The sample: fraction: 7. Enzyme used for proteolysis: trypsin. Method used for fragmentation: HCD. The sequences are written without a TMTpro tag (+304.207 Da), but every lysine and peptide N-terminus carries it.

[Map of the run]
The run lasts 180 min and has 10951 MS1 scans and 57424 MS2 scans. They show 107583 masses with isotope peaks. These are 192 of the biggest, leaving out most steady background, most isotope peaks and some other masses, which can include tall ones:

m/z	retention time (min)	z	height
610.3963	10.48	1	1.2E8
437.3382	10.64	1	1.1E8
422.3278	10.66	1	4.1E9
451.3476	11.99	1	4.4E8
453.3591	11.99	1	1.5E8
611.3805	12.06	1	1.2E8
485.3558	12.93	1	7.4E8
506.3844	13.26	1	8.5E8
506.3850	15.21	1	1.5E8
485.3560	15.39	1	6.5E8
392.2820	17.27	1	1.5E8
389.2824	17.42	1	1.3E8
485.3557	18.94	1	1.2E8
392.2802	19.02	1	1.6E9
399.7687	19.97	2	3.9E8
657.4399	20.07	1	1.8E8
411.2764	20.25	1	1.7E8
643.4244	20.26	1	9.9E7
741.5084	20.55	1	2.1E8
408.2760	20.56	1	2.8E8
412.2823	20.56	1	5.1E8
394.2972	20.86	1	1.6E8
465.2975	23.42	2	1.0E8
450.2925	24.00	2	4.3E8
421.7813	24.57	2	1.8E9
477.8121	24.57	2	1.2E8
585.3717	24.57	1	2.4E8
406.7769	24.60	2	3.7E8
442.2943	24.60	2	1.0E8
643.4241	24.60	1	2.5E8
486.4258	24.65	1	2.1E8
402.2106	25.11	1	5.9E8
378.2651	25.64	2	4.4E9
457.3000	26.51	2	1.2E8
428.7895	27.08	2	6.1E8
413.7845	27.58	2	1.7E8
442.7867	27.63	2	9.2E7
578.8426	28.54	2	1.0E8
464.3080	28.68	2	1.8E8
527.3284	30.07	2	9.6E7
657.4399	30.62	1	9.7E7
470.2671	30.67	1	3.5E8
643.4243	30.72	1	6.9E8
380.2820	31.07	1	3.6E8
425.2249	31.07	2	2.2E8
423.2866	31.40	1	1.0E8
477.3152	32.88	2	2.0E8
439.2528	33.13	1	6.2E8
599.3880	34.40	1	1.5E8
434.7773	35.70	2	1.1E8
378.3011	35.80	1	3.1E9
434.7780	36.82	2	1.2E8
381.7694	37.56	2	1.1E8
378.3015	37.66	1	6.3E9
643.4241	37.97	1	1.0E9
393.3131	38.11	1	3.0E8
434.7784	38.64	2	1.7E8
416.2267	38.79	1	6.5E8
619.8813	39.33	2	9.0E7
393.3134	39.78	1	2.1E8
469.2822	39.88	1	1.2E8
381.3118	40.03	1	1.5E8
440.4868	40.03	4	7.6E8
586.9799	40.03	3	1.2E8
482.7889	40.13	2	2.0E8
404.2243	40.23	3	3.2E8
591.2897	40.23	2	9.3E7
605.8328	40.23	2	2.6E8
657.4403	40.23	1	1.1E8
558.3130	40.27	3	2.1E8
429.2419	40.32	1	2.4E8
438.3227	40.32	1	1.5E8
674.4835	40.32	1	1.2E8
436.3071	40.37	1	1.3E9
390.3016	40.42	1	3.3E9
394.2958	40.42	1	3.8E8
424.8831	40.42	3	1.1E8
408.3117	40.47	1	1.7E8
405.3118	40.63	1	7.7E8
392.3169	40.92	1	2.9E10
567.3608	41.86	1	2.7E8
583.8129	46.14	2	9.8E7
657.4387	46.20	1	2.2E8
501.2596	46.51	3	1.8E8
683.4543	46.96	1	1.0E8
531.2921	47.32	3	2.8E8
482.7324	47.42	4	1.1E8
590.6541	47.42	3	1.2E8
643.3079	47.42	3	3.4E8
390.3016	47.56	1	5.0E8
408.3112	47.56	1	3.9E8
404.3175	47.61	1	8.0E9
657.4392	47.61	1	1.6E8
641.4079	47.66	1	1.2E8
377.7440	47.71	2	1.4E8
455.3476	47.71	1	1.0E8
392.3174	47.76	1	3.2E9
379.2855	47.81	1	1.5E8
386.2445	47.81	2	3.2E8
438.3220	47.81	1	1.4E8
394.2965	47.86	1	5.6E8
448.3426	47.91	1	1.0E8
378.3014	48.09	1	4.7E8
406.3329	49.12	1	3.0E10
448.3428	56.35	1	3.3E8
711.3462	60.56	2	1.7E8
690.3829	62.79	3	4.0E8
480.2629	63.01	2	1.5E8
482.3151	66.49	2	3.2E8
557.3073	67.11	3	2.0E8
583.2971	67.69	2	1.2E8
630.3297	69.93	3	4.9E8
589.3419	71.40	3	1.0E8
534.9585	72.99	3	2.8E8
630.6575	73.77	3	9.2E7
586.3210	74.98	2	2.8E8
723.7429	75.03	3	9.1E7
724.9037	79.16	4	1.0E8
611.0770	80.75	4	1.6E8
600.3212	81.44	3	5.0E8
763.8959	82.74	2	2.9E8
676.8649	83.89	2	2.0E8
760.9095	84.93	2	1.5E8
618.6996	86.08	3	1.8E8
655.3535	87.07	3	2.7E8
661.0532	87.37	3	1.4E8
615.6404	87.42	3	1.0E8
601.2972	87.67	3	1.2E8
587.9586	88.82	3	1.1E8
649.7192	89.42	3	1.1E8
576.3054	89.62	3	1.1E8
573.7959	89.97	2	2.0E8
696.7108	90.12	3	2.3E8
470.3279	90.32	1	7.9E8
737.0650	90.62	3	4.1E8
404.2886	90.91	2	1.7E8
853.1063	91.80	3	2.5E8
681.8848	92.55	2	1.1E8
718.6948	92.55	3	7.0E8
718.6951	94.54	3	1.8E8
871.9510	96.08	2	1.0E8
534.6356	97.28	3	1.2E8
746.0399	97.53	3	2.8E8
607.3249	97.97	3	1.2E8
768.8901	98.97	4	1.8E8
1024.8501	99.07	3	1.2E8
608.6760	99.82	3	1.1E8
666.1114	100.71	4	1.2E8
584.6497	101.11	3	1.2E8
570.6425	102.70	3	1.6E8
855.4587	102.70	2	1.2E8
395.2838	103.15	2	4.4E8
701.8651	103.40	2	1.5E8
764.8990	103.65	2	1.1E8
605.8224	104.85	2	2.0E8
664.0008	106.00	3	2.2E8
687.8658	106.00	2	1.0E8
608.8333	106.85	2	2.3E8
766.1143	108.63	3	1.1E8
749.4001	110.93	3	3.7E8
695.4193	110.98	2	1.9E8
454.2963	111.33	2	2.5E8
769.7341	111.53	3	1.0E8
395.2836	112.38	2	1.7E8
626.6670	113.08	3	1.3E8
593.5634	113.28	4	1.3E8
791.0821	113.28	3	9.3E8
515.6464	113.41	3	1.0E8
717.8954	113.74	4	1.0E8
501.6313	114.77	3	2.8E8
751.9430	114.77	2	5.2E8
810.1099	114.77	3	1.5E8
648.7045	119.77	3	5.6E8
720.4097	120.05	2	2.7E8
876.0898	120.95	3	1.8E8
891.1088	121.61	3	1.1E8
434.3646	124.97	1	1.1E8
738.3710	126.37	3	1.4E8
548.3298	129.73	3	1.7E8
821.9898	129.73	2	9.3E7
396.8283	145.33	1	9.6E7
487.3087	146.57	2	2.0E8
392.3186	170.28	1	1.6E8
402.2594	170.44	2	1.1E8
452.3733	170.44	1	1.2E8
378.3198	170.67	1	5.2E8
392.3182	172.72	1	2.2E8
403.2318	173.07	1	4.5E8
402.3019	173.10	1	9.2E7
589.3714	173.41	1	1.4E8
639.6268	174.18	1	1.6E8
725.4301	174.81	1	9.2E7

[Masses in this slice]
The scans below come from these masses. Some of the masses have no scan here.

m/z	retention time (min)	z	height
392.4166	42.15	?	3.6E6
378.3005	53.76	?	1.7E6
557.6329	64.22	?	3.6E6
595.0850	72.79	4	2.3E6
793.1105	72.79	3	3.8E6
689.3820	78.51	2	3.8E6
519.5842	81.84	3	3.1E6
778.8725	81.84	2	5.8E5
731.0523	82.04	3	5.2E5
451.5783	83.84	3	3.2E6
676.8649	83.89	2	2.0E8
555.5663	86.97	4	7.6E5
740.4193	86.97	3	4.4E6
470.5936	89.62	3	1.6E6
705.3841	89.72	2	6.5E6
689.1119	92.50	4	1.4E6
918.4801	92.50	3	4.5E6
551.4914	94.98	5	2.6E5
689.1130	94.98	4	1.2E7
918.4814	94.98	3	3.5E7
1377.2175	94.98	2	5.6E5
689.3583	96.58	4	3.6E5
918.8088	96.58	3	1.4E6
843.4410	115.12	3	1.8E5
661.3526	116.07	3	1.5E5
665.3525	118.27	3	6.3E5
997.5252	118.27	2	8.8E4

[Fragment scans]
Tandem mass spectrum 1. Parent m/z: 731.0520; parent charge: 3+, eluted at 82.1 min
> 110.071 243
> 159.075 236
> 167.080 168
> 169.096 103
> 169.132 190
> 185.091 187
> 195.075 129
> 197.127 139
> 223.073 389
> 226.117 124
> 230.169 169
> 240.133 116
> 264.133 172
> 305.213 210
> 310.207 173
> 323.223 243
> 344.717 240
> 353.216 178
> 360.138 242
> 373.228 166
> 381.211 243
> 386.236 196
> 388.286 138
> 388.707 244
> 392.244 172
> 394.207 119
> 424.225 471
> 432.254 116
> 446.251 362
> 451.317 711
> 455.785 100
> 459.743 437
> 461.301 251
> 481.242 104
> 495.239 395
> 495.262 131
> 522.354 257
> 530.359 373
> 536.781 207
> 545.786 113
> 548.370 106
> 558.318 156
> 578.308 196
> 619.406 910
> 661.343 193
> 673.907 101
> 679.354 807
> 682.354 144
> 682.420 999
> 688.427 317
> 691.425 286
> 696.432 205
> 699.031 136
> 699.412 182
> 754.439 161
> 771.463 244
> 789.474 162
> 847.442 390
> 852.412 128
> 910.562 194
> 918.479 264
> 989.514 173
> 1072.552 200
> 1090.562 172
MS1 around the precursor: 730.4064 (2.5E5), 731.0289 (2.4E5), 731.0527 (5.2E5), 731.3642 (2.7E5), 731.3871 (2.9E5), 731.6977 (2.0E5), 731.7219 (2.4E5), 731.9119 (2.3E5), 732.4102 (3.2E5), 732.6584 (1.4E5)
Top candidate: SGETPAAATLTTS[Phospho]PAK - 98%
Marked peaks: y1+ +K (451.32), y2+ +A (522.35), y3+ +P (619.41), y3++ (310.21), b1+ +S (392.24), b3+ +GE (578.31), b4+ +T (679.35), b6+ +PA (847.44), b7+ +A (918.48), b8+ +A (989.51), b9+ +T (1090.56), y4-H3PO4+ (688.43), y4-H3PO4++ (344.72), y5-H3PO4+ (789.47), b4-H2O+ (661.34), b9-H2O+ (1072.55), internal PAA (240.13), cleaved tag (305.21)

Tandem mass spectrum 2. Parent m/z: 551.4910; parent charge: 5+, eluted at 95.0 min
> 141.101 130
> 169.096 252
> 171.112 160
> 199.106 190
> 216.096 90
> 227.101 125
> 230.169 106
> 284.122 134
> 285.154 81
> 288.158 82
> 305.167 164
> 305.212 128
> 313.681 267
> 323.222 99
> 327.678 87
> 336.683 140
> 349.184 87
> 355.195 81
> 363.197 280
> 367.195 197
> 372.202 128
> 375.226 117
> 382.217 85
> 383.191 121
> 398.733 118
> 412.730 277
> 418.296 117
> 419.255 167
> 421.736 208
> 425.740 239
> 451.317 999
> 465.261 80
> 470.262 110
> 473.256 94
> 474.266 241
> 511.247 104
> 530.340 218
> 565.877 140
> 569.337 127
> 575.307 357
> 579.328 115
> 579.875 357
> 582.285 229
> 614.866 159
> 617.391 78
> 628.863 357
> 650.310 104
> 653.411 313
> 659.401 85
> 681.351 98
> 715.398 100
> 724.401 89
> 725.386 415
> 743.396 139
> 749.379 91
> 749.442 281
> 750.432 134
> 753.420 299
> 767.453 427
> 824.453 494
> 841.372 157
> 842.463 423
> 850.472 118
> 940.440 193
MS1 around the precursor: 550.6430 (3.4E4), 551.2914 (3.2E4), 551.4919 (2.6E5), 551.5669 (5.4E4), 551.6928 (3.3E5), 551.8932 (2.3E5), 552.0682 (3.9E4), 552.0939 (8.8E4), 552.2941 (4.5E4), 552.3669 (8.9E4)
Top candidate: NSS[Phospho]PAVPAPTPEGVQAVNTTK - 60% / NS[Phospho]SPAVPAPTPEGVQAVNTTK - 30%
Marked peaks for the leading candidate: y1+ +K (451.32), y3+ +TT (653.41), y4+ +N (767.45), y11++ (724.40), b1+ +N (419.26), b5+ (841.37), b6+ +V (940.44), y4-H2O+ (749.44), y4-NH3+ (750.43), y4-H2O++ (375.23), y11-H2O++ (715.40), b3-H3PO4+ (575.31), b5-H3PO4+ (743.40), b6-H3PO4+ (842.46), internal PEG (284.12), internal GVQ (285.15), internal PAPT (367.20), internal PEGV (383.19), internal PEGVQ (511.25), internal PEGVQA (582.29), cleaved tag (305.21)

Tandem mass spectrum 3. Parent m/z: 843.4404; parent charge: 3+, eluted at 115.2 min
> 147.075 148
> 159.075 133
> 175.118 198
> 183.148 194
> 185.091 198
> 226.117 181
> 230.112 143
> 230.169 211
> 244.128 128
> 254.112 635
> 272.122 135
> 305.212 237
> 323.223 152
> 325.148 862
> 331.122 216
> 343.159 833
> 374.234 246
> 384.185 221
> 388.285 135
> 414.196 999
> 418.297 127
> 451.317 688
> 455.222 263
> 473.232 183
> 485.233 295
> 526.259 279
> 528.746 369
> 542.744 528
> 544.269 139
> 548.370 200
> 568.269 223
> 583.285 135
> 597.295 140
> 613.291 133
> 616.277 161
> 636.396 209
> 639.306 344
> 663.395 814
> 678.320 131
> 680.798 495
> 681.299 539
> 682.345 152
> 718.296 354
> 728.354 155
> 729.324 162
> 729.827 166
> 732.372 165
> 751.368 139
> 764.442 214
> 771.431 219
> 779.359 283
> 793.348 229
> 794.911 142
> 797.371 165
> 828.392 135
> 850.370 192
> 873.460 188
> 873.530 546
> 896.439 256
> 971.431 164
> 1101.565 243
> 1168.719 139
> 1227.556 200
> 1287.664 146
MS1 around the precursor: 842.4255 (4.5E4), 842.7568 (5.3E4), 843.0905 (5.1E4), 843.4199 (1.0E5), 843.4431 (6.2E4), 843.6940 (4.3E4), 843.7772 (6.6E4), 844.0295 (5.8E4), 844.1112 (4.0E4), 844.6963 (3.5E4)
Top candidate: EEDDGPHFEPVVPLPDK - 99%
Marked peaks: y1+ +K (451.32), y3+ +PD (663.40), y5+ +PL (873.53), y8+ +PVV (1168.72), b3+ +EED (678.32), b4+ +D (793.35), b5+ +G (850.37), b7++ +PH (542.74), b8++ +F (616.28), b9++ +E (680.80), b10++ +P (729.32), b12++ +VV (828.39), cleaved tag (305.21), b9++ iso1 (681.30), b10++ iso1 (729.83)

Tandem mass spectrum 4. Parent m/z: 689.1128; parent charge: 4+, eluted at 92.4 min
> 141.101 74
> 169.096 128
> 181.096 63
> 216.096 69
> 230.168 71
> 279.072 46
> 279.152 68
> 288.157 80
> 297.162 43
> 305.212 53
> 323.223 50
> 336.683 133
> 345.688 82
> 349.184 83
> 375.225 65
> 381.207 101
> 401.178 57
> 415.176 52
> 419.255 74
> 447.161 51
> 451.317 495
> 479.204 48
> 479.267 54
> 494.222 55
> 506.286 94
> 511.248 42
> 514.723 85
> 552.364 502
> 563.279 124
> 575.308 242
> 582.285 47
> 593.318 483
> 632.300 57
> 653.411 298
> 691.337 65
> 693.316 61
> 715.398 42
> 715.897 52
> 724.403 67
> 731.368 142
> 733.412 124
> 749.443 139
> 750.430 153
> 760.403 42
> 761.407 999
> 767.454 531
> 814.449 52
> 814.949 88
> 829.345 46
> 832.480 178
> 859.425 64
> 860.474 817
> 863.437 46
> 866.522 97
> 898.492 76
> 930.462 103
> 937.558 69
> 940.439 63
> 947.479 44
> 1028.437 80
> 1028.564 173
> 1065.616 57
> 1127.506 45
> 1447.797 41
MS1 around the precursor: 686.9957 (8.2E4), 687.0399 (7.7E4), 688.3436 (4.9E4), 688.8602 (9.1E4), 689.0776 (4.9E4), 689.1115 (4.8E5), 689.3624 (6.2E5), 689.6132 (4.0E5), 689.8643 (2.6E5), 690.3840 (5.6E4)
Top candidate: NSSPAVPAPT[Phospho]PEGVQAVNTTK - 99%
Marked peaks: y1+ +K (451.32), y2+ +T (552.36), y3+ +T (653.41), y4+ +N (767.45), y5+ +V (866.52), y6+ +A (937.56), y7+ +Q (1065.62), y11+ (1447.80), y11++ (724.40), y13++ +PT[Phospho] (863.44), y15++ +PA (947.48), b1+ +N (419.26), b2+ +S (506.29), b3+ +S (593.32), b5+ +PA (761.41), b6+ +V (860.47), b8+ +PA (1028.56), y4-H2O+ (749.44), y4-NH3+ (750.43), y4-H2O++ (375.23), y11-H2O++ (715.40), y11-NH3++ (715.90), y13-H3PO4++ (814.45), y15-H3PO4++ (898.49), b3-H2O+ (575.31), a5+ (733.41), a6+ (832.48), internal PA-CO (141.10), internal PA (169.10), internal NT (216.10), internal PT[Phospho] (279.07), internal PAPT[Phospho] (447.16), internal PEGVQ (511.25), internal PEGVQA (582.29), cleaved tag (305.21), y13-H3PO4++ iso1 (814.95)

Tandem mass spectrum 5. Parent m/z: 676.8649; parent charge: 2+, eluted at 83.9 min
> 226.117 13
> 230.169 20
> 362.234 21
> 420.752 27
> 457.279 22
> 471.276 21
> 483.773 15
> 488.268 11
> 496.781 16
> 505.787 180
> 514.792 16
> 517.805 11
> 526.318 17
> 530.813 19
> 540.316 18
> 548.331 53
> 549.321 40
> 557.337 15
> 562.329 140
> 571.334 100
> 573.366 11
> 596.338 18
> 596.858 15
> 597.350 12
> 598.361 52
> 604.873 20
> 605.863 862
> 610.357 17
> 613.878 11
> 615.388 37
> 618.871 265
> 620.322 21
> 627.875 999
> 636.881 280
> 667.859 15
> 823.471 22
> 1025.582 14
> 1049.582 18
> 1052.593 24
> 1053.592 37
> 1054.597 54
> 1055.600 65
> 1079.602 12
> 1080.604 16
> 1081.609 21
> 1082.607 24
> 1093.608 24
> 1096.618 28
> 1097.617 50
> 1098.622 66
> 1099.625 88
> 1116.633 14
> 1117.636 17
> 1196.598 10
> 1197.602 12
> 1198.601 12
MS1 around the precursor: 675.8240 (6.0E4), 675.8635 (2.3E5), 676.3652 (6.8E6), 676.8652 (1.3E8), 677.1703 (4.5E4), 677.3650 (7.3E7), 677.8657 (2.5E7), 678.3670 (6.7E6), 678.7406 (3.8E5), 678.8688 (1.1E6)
Top candidate: GPRPQTS[Phospho]LL - 90% / GPRPQT[Phospho]SLL - 5%
Marked peaks for the leading candidate: b1+ +G (362.23), b3+ +PR (615.39), b5++ +PQ (420.75), b6++ +T (471.28), b3-NH3+ (598.36), b5-NH3+ (823.47), b7-H3PO4++ (505.79), b8-H3PO4++ (562.33), parent-H3PO4++ (627.88), parent-H2O++ (667.86)

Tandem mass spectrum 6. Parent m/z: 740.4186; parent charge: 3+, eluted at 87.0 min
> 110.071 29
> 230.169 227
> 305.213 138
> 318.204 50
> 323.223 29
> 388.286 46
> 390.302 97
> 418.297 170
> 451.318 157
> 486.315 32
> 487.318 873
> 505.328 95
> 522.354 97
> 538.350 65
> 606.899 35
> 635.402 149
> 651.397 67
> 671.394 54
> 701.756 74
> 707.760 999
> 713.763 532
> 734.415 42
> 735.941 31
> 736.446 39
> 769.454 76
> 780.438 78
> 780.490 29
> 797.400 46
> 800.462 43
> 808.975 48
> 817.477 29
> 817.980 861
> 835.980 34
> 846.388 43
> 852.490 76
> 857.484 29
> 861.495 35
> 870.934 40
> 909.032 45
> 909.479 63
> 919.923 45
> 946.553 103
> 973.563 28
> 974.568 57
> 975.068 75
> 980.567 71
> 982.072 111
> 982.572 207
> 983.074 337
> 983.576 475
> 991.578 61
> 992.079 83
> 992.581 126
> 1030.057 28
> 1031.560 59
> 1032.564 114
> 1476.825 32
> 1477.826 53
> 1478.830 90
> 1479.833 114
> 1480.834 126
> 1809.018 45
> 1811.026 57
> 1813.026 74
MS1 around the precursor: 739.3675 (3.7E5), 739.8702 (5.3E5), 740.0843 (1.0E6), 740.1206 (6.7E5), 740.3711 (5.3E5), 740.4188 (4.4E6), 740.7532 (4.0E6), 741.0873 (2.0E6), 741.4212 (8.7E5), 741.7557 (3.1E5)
Top candidate: IS[Phospho]PPVKEEEAK - 98%
Marked peaks: y1+ +K (451.32), y2+ +A (522.35), y3+ +E (651.40), y4+ +E (780.44), y5+ +E (909.48), y6++ +K (671.39), y8++ +PV (769.45), y9++ +P (817.98), b1+ +I (418.30), y2-NH3+ (505.33), y9-H2O++ (808.98), y10-H3PO4++ (852.49), b2-H3PO4+ (487.32), b5-H3PO4+ (780.49), b6-H3PO4++ (606.90), b8-H3PO4++ (735.94), b9-H3PO4++ (800.46), b10-H3PO4++ (835.98), a1+ (390.30), parent-H3PO4+++ (707.76), parent-H2O+++ (734.42), cleaved tag (305.21), b8-H3PO4++ iso1 (736.45)

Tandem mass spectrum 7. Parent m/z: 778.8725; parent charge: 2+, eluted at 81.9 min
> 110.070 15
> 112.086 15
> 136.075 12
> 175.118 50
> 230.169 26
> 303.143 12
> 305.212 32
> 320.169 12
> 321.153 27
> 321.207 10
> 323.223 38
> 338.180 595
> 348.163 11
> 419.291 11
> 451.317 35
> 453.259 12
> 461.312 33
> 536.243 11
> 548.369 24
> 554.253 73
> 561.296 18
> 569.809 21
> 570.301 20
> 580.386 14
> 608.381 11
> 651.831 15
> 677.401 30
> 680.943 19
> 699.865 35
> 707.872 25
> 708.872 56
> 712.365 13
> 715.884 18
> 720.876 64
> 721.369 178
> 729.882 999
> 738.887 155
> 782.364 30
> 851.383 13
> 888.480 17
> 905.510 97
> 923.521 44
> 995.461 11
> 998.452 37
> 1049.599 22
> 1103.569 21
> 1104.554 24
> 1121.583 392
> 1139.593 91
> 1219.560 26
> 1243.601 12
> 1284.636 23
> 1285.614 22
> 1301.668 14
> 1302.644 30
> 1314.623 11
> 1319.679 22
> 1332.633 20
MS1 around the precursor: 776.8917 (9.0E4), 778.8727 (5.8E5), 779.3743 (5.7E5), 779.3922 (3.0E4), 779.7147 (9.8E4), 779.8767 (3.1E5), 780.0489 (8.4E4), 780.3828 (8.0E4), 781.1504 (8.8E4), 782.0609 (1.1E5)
Top candidate: RFS[Phospho]LDTDYR - 98%
Marked peaks: y1+ +R (175.12), y2+ +Y (338.18), y4+ +TD (554.25), y6+ +LD (782.36), b1+ +R (461.31), b2+ +F (608.38), b7+ (1219.56), y2-H2O+ (320.17), y2-NH3+ (321.15), y4-H2O+ (536.24), y7-H3PO4+ (851.38), y8-H3PO4+ (998.45), b3-H3PO4+ (677.40), b5-H3PO4+ (905.51), b5-H3PO4++ (453.26), b7-H3PO4+ (1121.58), b7-H3PO4++ (561.30), b8-H3PO4+ (1284.64), a2+ (580.39), parent-H3PO4++ (729.88), immonium R-NH3 (112.09), immonium Y (136.08), cleaved tag (305.21)

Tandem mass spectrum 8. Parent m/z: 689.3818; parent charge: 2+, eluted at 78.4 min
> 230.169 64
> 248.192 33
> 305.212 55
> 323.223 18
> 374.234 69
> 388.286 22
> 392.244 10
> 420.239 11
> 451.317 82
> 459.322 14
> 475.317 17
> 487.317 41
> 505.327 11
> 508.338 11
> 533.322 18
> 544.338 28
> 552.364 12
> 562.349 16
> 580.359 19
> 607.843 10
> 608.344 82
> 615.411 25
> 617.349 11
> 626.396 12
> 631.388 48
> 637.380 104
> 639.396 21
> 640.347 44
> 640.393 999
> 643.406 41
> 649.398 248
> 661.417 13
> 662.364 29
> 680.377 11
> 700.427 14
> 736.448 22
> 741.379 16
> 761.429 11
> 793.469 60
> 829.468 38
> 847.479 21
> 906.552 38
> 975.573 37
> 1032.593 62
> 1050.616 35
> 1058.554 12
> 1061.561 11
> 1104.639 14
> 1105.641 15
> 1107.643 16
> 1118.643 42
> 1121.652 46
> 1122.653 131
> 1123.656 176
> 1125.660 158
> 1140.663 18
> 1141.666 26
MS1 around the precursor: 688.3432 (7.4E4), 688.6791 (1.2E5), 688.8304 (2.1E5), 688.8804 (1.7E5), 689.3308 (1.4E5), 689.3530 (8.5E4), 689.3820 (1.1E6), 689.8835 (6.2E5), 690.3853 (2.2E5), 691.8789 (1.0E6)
Top candidate: S[Phospho]LGVGEK - 98%
Marked peaks: y1+ +K (451.32), y2+ +E (580.36), y3+ +G (637.38), y4+ +V (736.45), y5+ +G (793.47), y6+ +L (906.55), b4+ (741.38), y2-H2O+ (562.35), b2-H3PO4+ (487.32), b3-H3PO4+ (544.34), b4-H3PO4+ (643.41), b5-H3PO4+ (700.43), b6-H3PO4+ (829.47), parent-H3PO4++ (640.39), parent-H2O++ (680.38), cleaved tag (305.21)

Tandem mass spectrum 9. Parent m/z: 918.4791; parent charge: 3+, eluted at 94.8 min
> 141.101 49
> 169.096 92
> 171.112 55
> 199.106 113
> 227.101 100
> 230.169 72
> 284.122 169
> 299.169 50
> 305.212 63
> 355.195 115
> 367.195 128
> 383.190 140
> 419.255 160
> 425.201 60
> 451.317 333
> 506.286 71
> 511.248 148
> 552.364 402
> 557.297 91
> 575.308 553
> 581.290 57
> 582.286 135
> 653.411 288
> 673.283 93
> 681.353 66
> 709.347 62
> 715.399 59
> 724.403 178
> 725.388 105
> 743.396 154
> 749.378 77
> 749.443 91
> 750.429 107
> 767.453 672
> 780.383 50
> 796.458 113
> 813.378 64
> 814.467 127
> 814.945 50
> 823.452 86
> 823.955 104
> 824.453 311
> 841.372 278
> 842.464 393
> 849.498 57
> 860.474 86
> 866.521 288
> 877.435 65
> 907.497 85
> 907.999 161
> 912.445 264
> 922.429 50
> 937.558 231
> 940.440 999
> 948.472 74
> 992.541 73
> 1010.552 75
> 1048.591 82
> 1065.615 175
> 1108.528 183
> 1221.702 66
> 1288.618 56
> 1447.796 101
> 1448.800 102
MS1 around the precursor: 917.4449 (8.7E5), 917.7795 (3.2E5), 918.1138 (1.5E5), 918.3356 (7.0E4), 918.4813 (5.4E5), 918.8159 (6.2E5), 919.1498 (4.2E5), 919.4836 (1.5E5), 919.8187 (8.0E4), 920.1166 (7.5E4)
Same neutral mass as scan 4, in a different charge state, but 2 min later. A modification may sit on another residue here, which would move the fragments between the two sites. Shared peaks include that scan's y2+, y3+, y4+, y5+, y6+, y7+, y11+ and y11++.
Top candidate: NSS[Phospho]PAVPAPTPEGVQAVNTTK - 98%
Marked peaks: y1+ +K (451.32), y2+ +T (552.36), y3+ +T (653.41), y4+ +N (767.45), y5+ +V (866.52), y6+ +A (937.56), y7+ +Q (1065.62), y9+ +GV (1221.70), y11+ +PE (1447.80), y11++ (724.40), y13++ +PT (823.45), y15++ +PA (907.50), y17++ +AV (992.54), b1+ +N (419.26), b2+ +S (506.29), b3+ +S[Phospho] (673.28), b5+ +PA (841.37), b6+ +V (940.44), b8+ +PA (1108.53), y4-H2O+ (749.44), y4-NH3+ (750.43), y5-NH3+ (849.50), y7-NH3+ (1048.59), y11-H2O++ (715.40), y13-NH3++ (814.95), b3-H3PO4+ (575.31), b5-H3PO4+ (743.40), b6-H3PO4+ (842.46), b6-H2O+ (922.43), b8-H3PO4+ (1010.55), b10-H2O+ (1288.62), a5+ (813.38), a6+ (912.45), internal PA-CO (141.10), internal PA (169.10), internal AV (171.11), internal PT (199.11), internal PE (227.10), internal PEG (284.12), internal VQA (299.17), internal PAPT (367.20), internal PEGV (383.19), internal PTPE (425.20), internal PEGVQ (511.25), internal PTPEGV (581.29), internal PEGVQA (582.29), cleaved tag (305.21), y13++ iso1 (823.96), y15++ iso1 (908.00), y11+ iso1 (1448.80)

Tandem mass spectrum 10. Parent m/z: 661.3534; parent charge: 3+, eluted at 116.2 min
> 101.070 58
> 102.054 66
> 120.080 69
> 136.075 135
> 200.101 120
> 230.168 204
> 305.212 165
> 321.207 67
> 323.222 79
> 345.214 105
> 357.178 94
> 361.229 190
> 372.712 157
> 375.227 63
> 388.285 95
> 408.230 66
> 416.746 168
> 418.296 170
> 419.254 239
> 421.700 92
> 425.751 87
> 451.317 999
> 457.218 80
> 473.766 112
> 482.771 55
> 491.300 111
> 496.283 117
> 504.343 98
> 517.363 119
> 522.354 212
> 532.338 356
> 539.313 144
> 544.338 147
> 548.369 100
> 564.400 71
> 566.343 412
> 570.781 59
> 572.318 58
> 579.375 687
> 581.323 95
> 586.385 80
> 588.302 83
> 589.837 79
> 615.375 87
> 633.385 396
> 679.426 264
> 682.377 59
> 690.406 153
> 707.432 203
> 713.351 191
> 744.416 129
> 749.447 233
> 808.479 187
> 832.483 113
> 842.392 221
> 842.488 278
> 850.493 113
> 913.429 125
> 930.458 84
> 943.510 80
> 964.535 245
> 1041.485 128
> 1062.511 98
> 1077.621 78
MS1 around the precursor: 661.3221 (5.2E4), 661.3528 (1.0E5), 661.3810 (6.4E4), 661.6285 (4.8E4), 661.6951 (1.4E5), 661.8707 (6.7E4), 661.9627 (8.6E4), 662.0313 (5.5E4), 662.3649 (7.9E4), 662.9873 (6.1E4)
Top candidate: GS[Phospho]LAEAQVYLDK - 95%
Marked peaks: y1+ +K (451.32), y2+ +D (566.34), y3+ +L (679.43), y4+ +Y (842.49), b4+ (713.35), b5+ +E (842.39), b6+ +A (913.43), b7+ +Q (1041.49), b3-H3PO4+ (544.34), b4-H3PO4+ (615.38), b5-H3PO4+ (744.42), b7-H3PO4+ (943.51), immonium Q (101.07), immonium E (102.05), immonium Y (136.08), cleaved tag (305.21)

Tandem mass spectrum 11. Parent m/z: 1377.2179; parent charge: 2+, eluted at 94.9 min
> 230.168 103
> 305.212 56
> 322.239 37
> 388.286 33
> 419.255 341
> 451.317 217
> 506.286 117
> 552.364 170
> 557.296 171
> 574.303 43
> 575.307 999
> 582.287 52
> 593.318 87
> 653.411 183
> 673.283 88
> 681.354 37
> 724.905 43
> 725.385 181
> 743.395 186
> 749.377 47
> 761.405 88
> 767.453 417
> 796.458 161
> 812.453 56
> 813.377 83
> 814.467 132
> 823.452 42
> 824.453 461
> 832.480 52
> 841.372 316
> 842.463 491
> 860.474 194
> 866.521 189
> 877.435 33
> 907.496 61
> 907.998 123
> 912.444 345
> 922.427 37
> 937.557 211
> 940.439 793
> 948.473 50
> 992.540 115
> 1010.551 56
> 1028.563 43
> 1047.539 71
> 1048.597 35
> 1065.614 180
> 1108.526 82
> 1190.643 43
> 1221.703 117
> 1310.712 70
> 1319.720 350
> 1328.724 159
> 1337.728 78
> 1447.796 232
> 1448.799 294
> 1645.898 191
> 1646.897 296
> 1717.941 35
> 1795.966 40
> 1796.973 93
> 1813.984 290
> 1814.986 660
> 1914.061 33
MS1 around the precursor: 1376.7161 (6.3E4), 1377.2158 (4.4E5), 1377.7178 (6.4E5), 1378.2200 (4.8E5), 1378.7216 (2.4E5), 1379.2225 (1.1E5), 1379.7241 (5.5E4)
The same neutral mass as scan 4, at another charge, but 3 min later. A modification may sit on another residue here, which would move the fragments between the two sites. The peaks in common include scan 4's y1+, y2+, y3+, y4+, y5+, y6+, y7+ and y11+.
Top candidate: NSS[Phospho]PAVPAPTPEGVQAVNTTK - 98%
Marked peaks: y1+ +K (451.32), y2+ +T (552.36), y3+ +T (653.41), y4+ +N (767.45), y5+ +V (866.52), y6+ +A (937.56), y7+ +Q (1065.61), y9+ +GV (1221.70), y11+ +PE (1447.80), y13+ +PT (1645.90), y13++ (823.45), y15+ +PA (1813.98), y15++ (907.50), y17++ +AV (992.54), b1+ +N (419.26), b2+ +S (506.29), b3+ +S[Phospho] (673.28), b5+ +PA (841.37), b6+ +V (940.44), b8+ +PA (1108.53), y7-NH3+ (1048.60), y15-H2O+ (1795.97), y15-NH3+ (1796.97), b3-H3PO4+ (575.31), b5-H3PO4+ (743.40), b6-H3PO4+ (842.46), b6-H2O+ (922.43), b8-H3PO4+ (1010.55), a5+ (813.38), a6+ (912.44), internal PEGVQA (582.29), cleaved tag (305.21), y15++ iso1 (908.00), y11+ iso1 (1448.80), y13+ iso1 (1646.90)

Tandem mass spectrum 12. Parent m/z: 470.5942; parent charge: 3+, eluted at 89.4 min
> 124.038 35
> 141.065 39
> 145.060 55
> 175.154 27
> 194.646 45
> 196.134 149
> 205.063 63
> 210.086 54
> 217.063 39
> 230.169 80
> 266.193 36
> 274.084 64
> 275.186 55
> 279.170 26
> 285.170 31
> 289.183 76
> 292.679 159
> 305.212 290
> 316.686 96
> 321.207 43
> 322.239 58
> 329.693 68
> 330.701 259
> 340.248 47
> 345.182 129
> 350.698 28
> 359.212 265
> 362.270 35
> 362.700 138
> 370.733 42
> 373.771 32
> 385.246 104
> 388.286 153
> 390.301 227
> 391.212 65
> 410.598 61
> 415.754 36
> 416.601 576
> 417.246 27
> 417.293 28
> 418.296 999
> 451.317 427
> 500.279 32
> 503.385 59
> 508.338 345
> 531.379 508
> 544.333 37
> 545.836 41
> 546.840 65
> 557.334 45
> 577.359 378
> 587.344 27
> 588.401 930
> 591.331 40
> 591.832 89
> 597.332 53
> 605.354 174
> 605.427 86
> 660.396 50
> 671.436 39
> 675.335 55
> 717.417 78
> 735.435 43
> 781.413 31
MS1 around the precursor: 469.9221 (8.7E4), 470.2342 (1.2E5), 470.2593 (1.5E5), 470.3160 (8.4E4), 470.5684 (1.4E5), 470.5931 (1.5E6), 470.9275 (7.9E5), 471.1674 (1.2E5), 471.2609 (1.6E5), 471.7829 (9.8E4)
Top candidate: LLGM[Oxidation]S[Phospho]GK - 99%
Marked peaks: y1+ +K (451.32), y2+ +G (508.34), y3+ +S[Phospho] (675.34), b1+ +L (418.30), b2+ +L (531.38), b3+ +G (588.40), b4+ +M[Oxidation] (735.44), y3-H3PO4+ (577.36), y3-H3PO4++ (289.18), y4-H3PO4++ (362.70), y5-H3PO4+ (781.41), y5-H3PO4++ (391.21), b4-CH4SO+ (671.44), a1+ (390.30), a2+ (503.39), internal GM[Oxidation] (205.06), cleaved tag (305.21)

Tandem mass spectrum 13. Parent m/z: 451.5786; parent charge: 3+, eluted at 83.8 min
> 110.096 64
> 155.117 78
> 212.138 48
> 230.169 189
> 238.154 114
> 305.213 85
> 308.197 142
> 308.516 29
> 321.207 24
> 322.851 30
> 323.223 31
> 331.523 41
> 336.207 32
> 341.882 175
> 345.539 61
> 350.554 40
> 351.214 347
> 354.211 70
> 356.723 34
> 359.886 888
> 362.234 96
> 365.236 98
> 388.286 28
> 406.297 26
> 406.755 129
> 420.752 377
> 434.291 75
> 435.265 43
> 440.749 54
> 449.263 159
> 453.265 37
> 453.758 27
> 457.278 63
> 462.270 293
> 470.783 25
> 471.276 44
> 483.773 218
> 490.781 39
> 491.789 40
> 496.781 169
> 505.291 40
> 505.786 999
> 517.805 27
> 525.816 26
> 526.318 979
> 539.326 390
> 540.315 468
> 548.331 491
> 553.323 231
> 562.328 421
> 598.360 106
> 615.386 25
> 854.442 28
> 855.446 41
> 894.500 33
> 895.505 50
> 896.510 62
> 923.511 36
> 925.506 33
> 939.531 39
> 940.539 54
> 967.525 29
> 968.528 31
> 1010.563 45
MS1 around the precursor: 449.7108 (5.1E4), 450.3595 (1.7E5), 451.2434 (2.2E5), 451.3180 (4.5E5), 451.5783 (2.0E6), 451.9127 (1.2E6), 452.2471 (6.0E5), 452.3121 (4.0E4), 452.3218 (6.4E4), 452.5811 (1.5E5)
Same neutral mass as scan 5, in a different charge state and at about the same time. Shared peaks include that scan's b1+, b3+, b5++ and b6++.
Top candidate: GPRPQTS[Phospho]LL - 70% / GPRPQT[Phospho]SLL - 25%
Marked peaks for the leading candidate: b1+ +G (362.23), b3+ +PR (615.39), b3++ (308.20), b4++ +P (356.72), b5++ +Q (420.75), b6++ +T (471.28), b3-NH3+ (598.36), b6-H2O++ (462.27), b7-H3PO4+ (1010.56), b7-H3PO4++ (505.79), b8-H3PO4++ (562.33), internal PRP (351.21), cleaved tag (305.21)

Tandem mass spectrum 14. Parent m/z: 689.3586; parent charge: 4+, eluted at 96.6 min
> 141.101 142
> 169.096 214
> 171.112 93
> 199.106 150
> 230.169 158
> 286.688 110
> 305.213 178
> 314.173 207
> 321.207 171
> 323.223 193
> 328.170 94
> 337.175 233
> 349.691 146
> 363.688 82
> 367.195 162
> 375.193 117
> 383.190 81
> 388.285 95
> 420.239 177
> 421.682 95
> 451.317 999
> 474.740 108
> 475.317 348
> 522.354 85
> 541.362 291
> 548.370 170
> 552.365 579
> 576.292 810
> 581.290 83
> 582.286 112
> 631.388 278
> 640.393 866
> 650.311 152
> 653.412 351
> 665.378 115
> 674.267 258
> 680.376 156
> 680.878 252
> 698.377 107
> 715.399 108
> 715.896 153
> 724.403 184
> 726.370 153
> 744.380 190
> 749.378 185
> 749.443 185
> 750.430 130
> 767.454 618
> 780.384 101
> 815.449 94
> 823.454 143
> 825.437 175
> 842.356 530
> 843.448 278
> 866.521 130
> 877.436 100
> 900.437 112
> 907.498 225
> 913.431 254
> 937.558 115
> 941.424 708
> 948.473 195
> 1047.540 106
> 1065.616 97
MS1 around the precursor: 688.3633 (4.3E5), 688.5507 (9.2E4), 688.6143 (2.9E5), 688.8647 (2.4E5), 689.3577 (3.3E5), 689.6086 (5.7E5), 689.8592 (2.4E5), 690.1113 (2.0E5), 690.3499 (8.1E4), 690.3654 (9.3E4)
Compared with scan 4, the neutral mass is about 0.98 Da heavier. Recurring here: scan 4's y1+, y2+, y3+, y4+, y5+, y6+, y7+ and y11++. Moved by the same mass: that scan's b1+ to 420.24.
Top candidate: N[Deamidated]S[Phospho]SPAVPAPTPEGVQAVNTTK - 90%
Marked peaks: y1+ +K (451.32), y2+ +T (552.37), y3+ +T (653.41), y4+ +N (767.45), y5+ +V (866.52), y6+ +A (937.56), y7+ +Q (1065.62), y11++ (724.40), y13++ +PT (823.45), y15++ +PA (907.50), b1+ +N[Deamidated] (420.24), b3+ +S[Phospho]S (674.27), b5+ +PA (842.36), b6+ +V (941.42), y4-H2O+ (749.44), y4-NH3+ (750.43), y11-H2O++ (715.40), y11-NH3++ (715.90), b3-H3PO4+ (576.29), b5-H3PO4+ (744.38), b6-H3PO4+ (843.45), a6+ (913.43), internal PA-CO (141.10), internal PA (169.10), internal AV (171.11), internal PT (199.11), internal PAPT (367.20), internal PEGV (383.19), internal PTPEGV (581.29), internal PEGVQA (582.29), cleaved tag (305.21)

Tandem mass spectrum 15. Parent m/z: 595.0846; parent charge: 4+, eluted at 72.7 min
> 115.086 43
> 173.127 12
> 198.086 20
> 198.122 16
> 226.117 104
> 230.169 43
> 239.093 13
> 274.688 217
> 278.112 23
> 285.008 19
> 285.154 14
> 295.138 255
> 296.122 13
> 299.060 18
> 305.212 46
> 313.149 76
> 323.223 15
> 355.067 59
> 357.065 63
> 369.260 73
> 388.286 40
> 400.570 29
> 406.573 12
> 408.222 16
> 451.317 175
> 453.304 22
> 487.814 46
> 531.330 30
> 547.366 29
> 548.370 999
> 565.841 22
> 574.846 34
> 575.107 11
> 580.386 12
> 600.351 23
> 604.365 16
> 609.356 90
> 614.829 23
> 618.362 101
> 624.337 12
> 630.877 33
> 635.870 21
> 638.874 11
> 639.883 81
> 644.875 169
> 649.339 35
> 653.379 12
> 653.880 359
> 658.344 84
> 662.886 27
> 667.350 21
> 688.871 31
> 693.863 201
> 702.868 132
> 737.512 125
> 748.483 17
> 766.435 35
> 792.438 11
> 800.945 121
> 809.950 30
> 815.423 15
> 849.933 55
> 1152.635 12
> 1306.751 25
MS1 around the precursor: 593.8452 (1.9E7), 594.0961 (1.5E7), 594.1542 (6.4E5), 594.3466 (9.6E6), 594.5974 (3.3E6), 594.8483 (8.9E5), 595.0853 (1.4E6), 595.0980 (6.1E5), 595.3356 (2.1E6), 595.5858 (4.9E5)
Top candidate: KPAS[Phospho]SSSAPQSIPK - 95%
Marked peaks: y1+ +K (451.32), y2+ +P (548.37), y2++ (274.69), y4+ +SI (748.48), b1+ +K (737.51), b1++ (369.26), b3++ +PA (453.30), b7++ (667.35), b8++ +A (702.87), b10++ +PQ (815.42), b4-H3PO4++ (487.81), b5-H3PO4++ (531.33), b6-H3PO4++ (574.85), b6-H2O++ (614.83), b7-H3PO4++ (618.36), b7-H2O++ (658.34), b8-H3PO4+ (1306.75), b8-H3PO4++ (653.88), b8-H2O++ (693.86), b10-H3PO4++ (766.44), b11-H3PO4++ (809.95), b11-H2O++ (849.93), internal PQ-CO (198.12), internal PQ (226.12), internal PQS-H2O (295.14), internal PQS (313.15), cleaved tag (305.21)

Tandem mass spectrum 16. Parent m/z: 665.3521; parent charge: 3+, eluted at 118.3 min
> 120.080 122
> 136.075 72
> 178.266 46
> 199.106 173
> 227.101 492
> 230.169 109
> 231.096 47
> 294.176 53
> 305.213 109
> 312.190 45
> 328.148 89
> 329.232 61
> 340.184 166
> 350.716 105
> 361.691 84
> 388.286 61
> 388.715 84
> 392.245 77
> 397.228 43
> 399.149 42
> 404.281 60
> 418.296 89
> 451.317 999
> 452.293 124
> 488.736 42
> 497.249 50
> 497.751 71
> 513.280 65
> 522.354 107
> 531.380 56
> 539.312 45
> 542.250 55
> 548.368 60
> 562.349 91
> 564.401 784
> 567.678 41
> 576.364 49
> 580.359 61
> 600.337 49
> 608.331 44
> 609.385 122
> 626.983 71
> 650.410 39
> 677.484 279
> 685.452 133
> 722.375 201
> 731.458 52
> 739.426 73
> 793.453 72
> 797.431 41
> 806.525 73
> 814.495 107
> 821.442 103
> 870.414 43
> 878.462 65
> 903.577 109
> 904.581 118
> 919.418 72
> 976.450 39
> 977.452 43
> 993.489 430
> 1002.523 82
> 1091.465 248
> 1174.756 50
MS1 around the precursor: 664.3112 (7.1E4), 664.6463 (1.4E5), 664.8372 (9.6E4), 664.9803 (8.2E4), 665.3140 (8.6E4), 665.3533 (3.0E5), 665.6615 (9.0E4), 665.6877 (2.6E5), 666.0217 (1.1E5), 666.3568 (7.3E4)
Top candidate: SFS[Phospho]NVGDPEIIK - 98%
Marked peaks: y1+ +K (451.32), y2+ +I (564.40), y3+ +I (677.48), y4+ +E (806.53), y5+ +P (903.58), y5++ (452.29), b1+ +S (392.25), b2+ +F (539.31), b5+ +S[Phospho]NV (919.42), b7+ +GD (1091.47), b3-H3PO4+ (608.33), b4-H3PO4+ (722.38), b5-H3PO4+ (821.44), b6-H3PO4+ (878.46), b7-H3PO4+ (993.49), internal PE-CO (199.11), internal PE (227.10), internal PEI (340.18), internal GDPE (399.15), immonium F (120.08), cleaved tag (305.21), y5+ iso1 (904.58)

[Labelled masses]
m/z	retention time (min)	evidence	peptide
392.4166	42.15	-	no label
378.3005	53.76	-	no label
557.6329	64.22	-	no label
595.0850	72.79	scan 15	KPAS[Phospho]SSSAPQSIPK
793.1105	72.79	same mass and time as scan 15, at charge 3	KPAS[Phospho]SSSAPQSIPK
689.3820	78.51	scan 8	S[Phospho]LGVGEK
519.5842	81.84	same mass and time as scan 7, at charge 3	RFS[Phospho]LDTDYR
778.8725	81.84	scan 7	RFS[Phospho]LDTDYR
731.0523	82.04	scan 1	SGETPAAATLTTS[Phospho]PAK
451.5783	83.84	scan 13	GPRPQTS[Phospho]LL (site uncertain)
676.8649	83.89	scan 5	GPRPQTS[Phospho]LL (site uncertain)
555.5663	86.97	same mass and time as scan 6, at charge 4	IS[Phospho]PPVKEEEAK
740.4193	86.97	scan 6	IS[Phospho]PPVKEEEAK
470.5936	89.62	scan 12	LLGM[Oxidation]S[Phospho]GK
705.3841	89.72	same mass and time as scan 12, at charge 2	LLGM[Oxidation]S[Phospho]GK
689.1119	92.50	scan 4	NSSPAVPAPT[Phospho]PEGVQAVNTTK
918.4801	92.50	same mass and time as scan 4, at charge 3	NSSPAVPAPT[Phospho]PEGVQAVNTTK
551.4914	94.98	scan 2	NSS[Phospho]PAVPAPTPEGVQAVNTTK (site uncertain)
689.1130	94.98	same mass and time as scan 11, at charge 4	NSS[Phospho]PAVPAPTPEGVQAVNTTK
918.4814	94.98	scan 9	NSS[Phospho]PAVPAPTPEGVQAVNTTK
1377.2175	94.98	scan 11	NSS[Phospho]PAVPAPTPEGVQAVNTTK
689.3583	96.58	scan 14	N[Deamidated]S[Phospho]SPAVPAPTPEGVQAVNTTK
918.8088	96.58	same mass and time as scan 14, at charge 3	N[Deamidated]S[Phospho]SPAVPAPTPEGVQAVNTTK
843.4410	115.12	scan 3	EEDDGPHFEPVVPLPDK
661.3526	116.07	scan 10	GS[Phospho]LAEAQVYLDK
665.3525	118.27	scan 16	SFS[Phospho]NVGDPEIIK
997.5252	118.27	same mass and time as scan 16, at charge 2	SFS[Phospho]NVGDPEIIK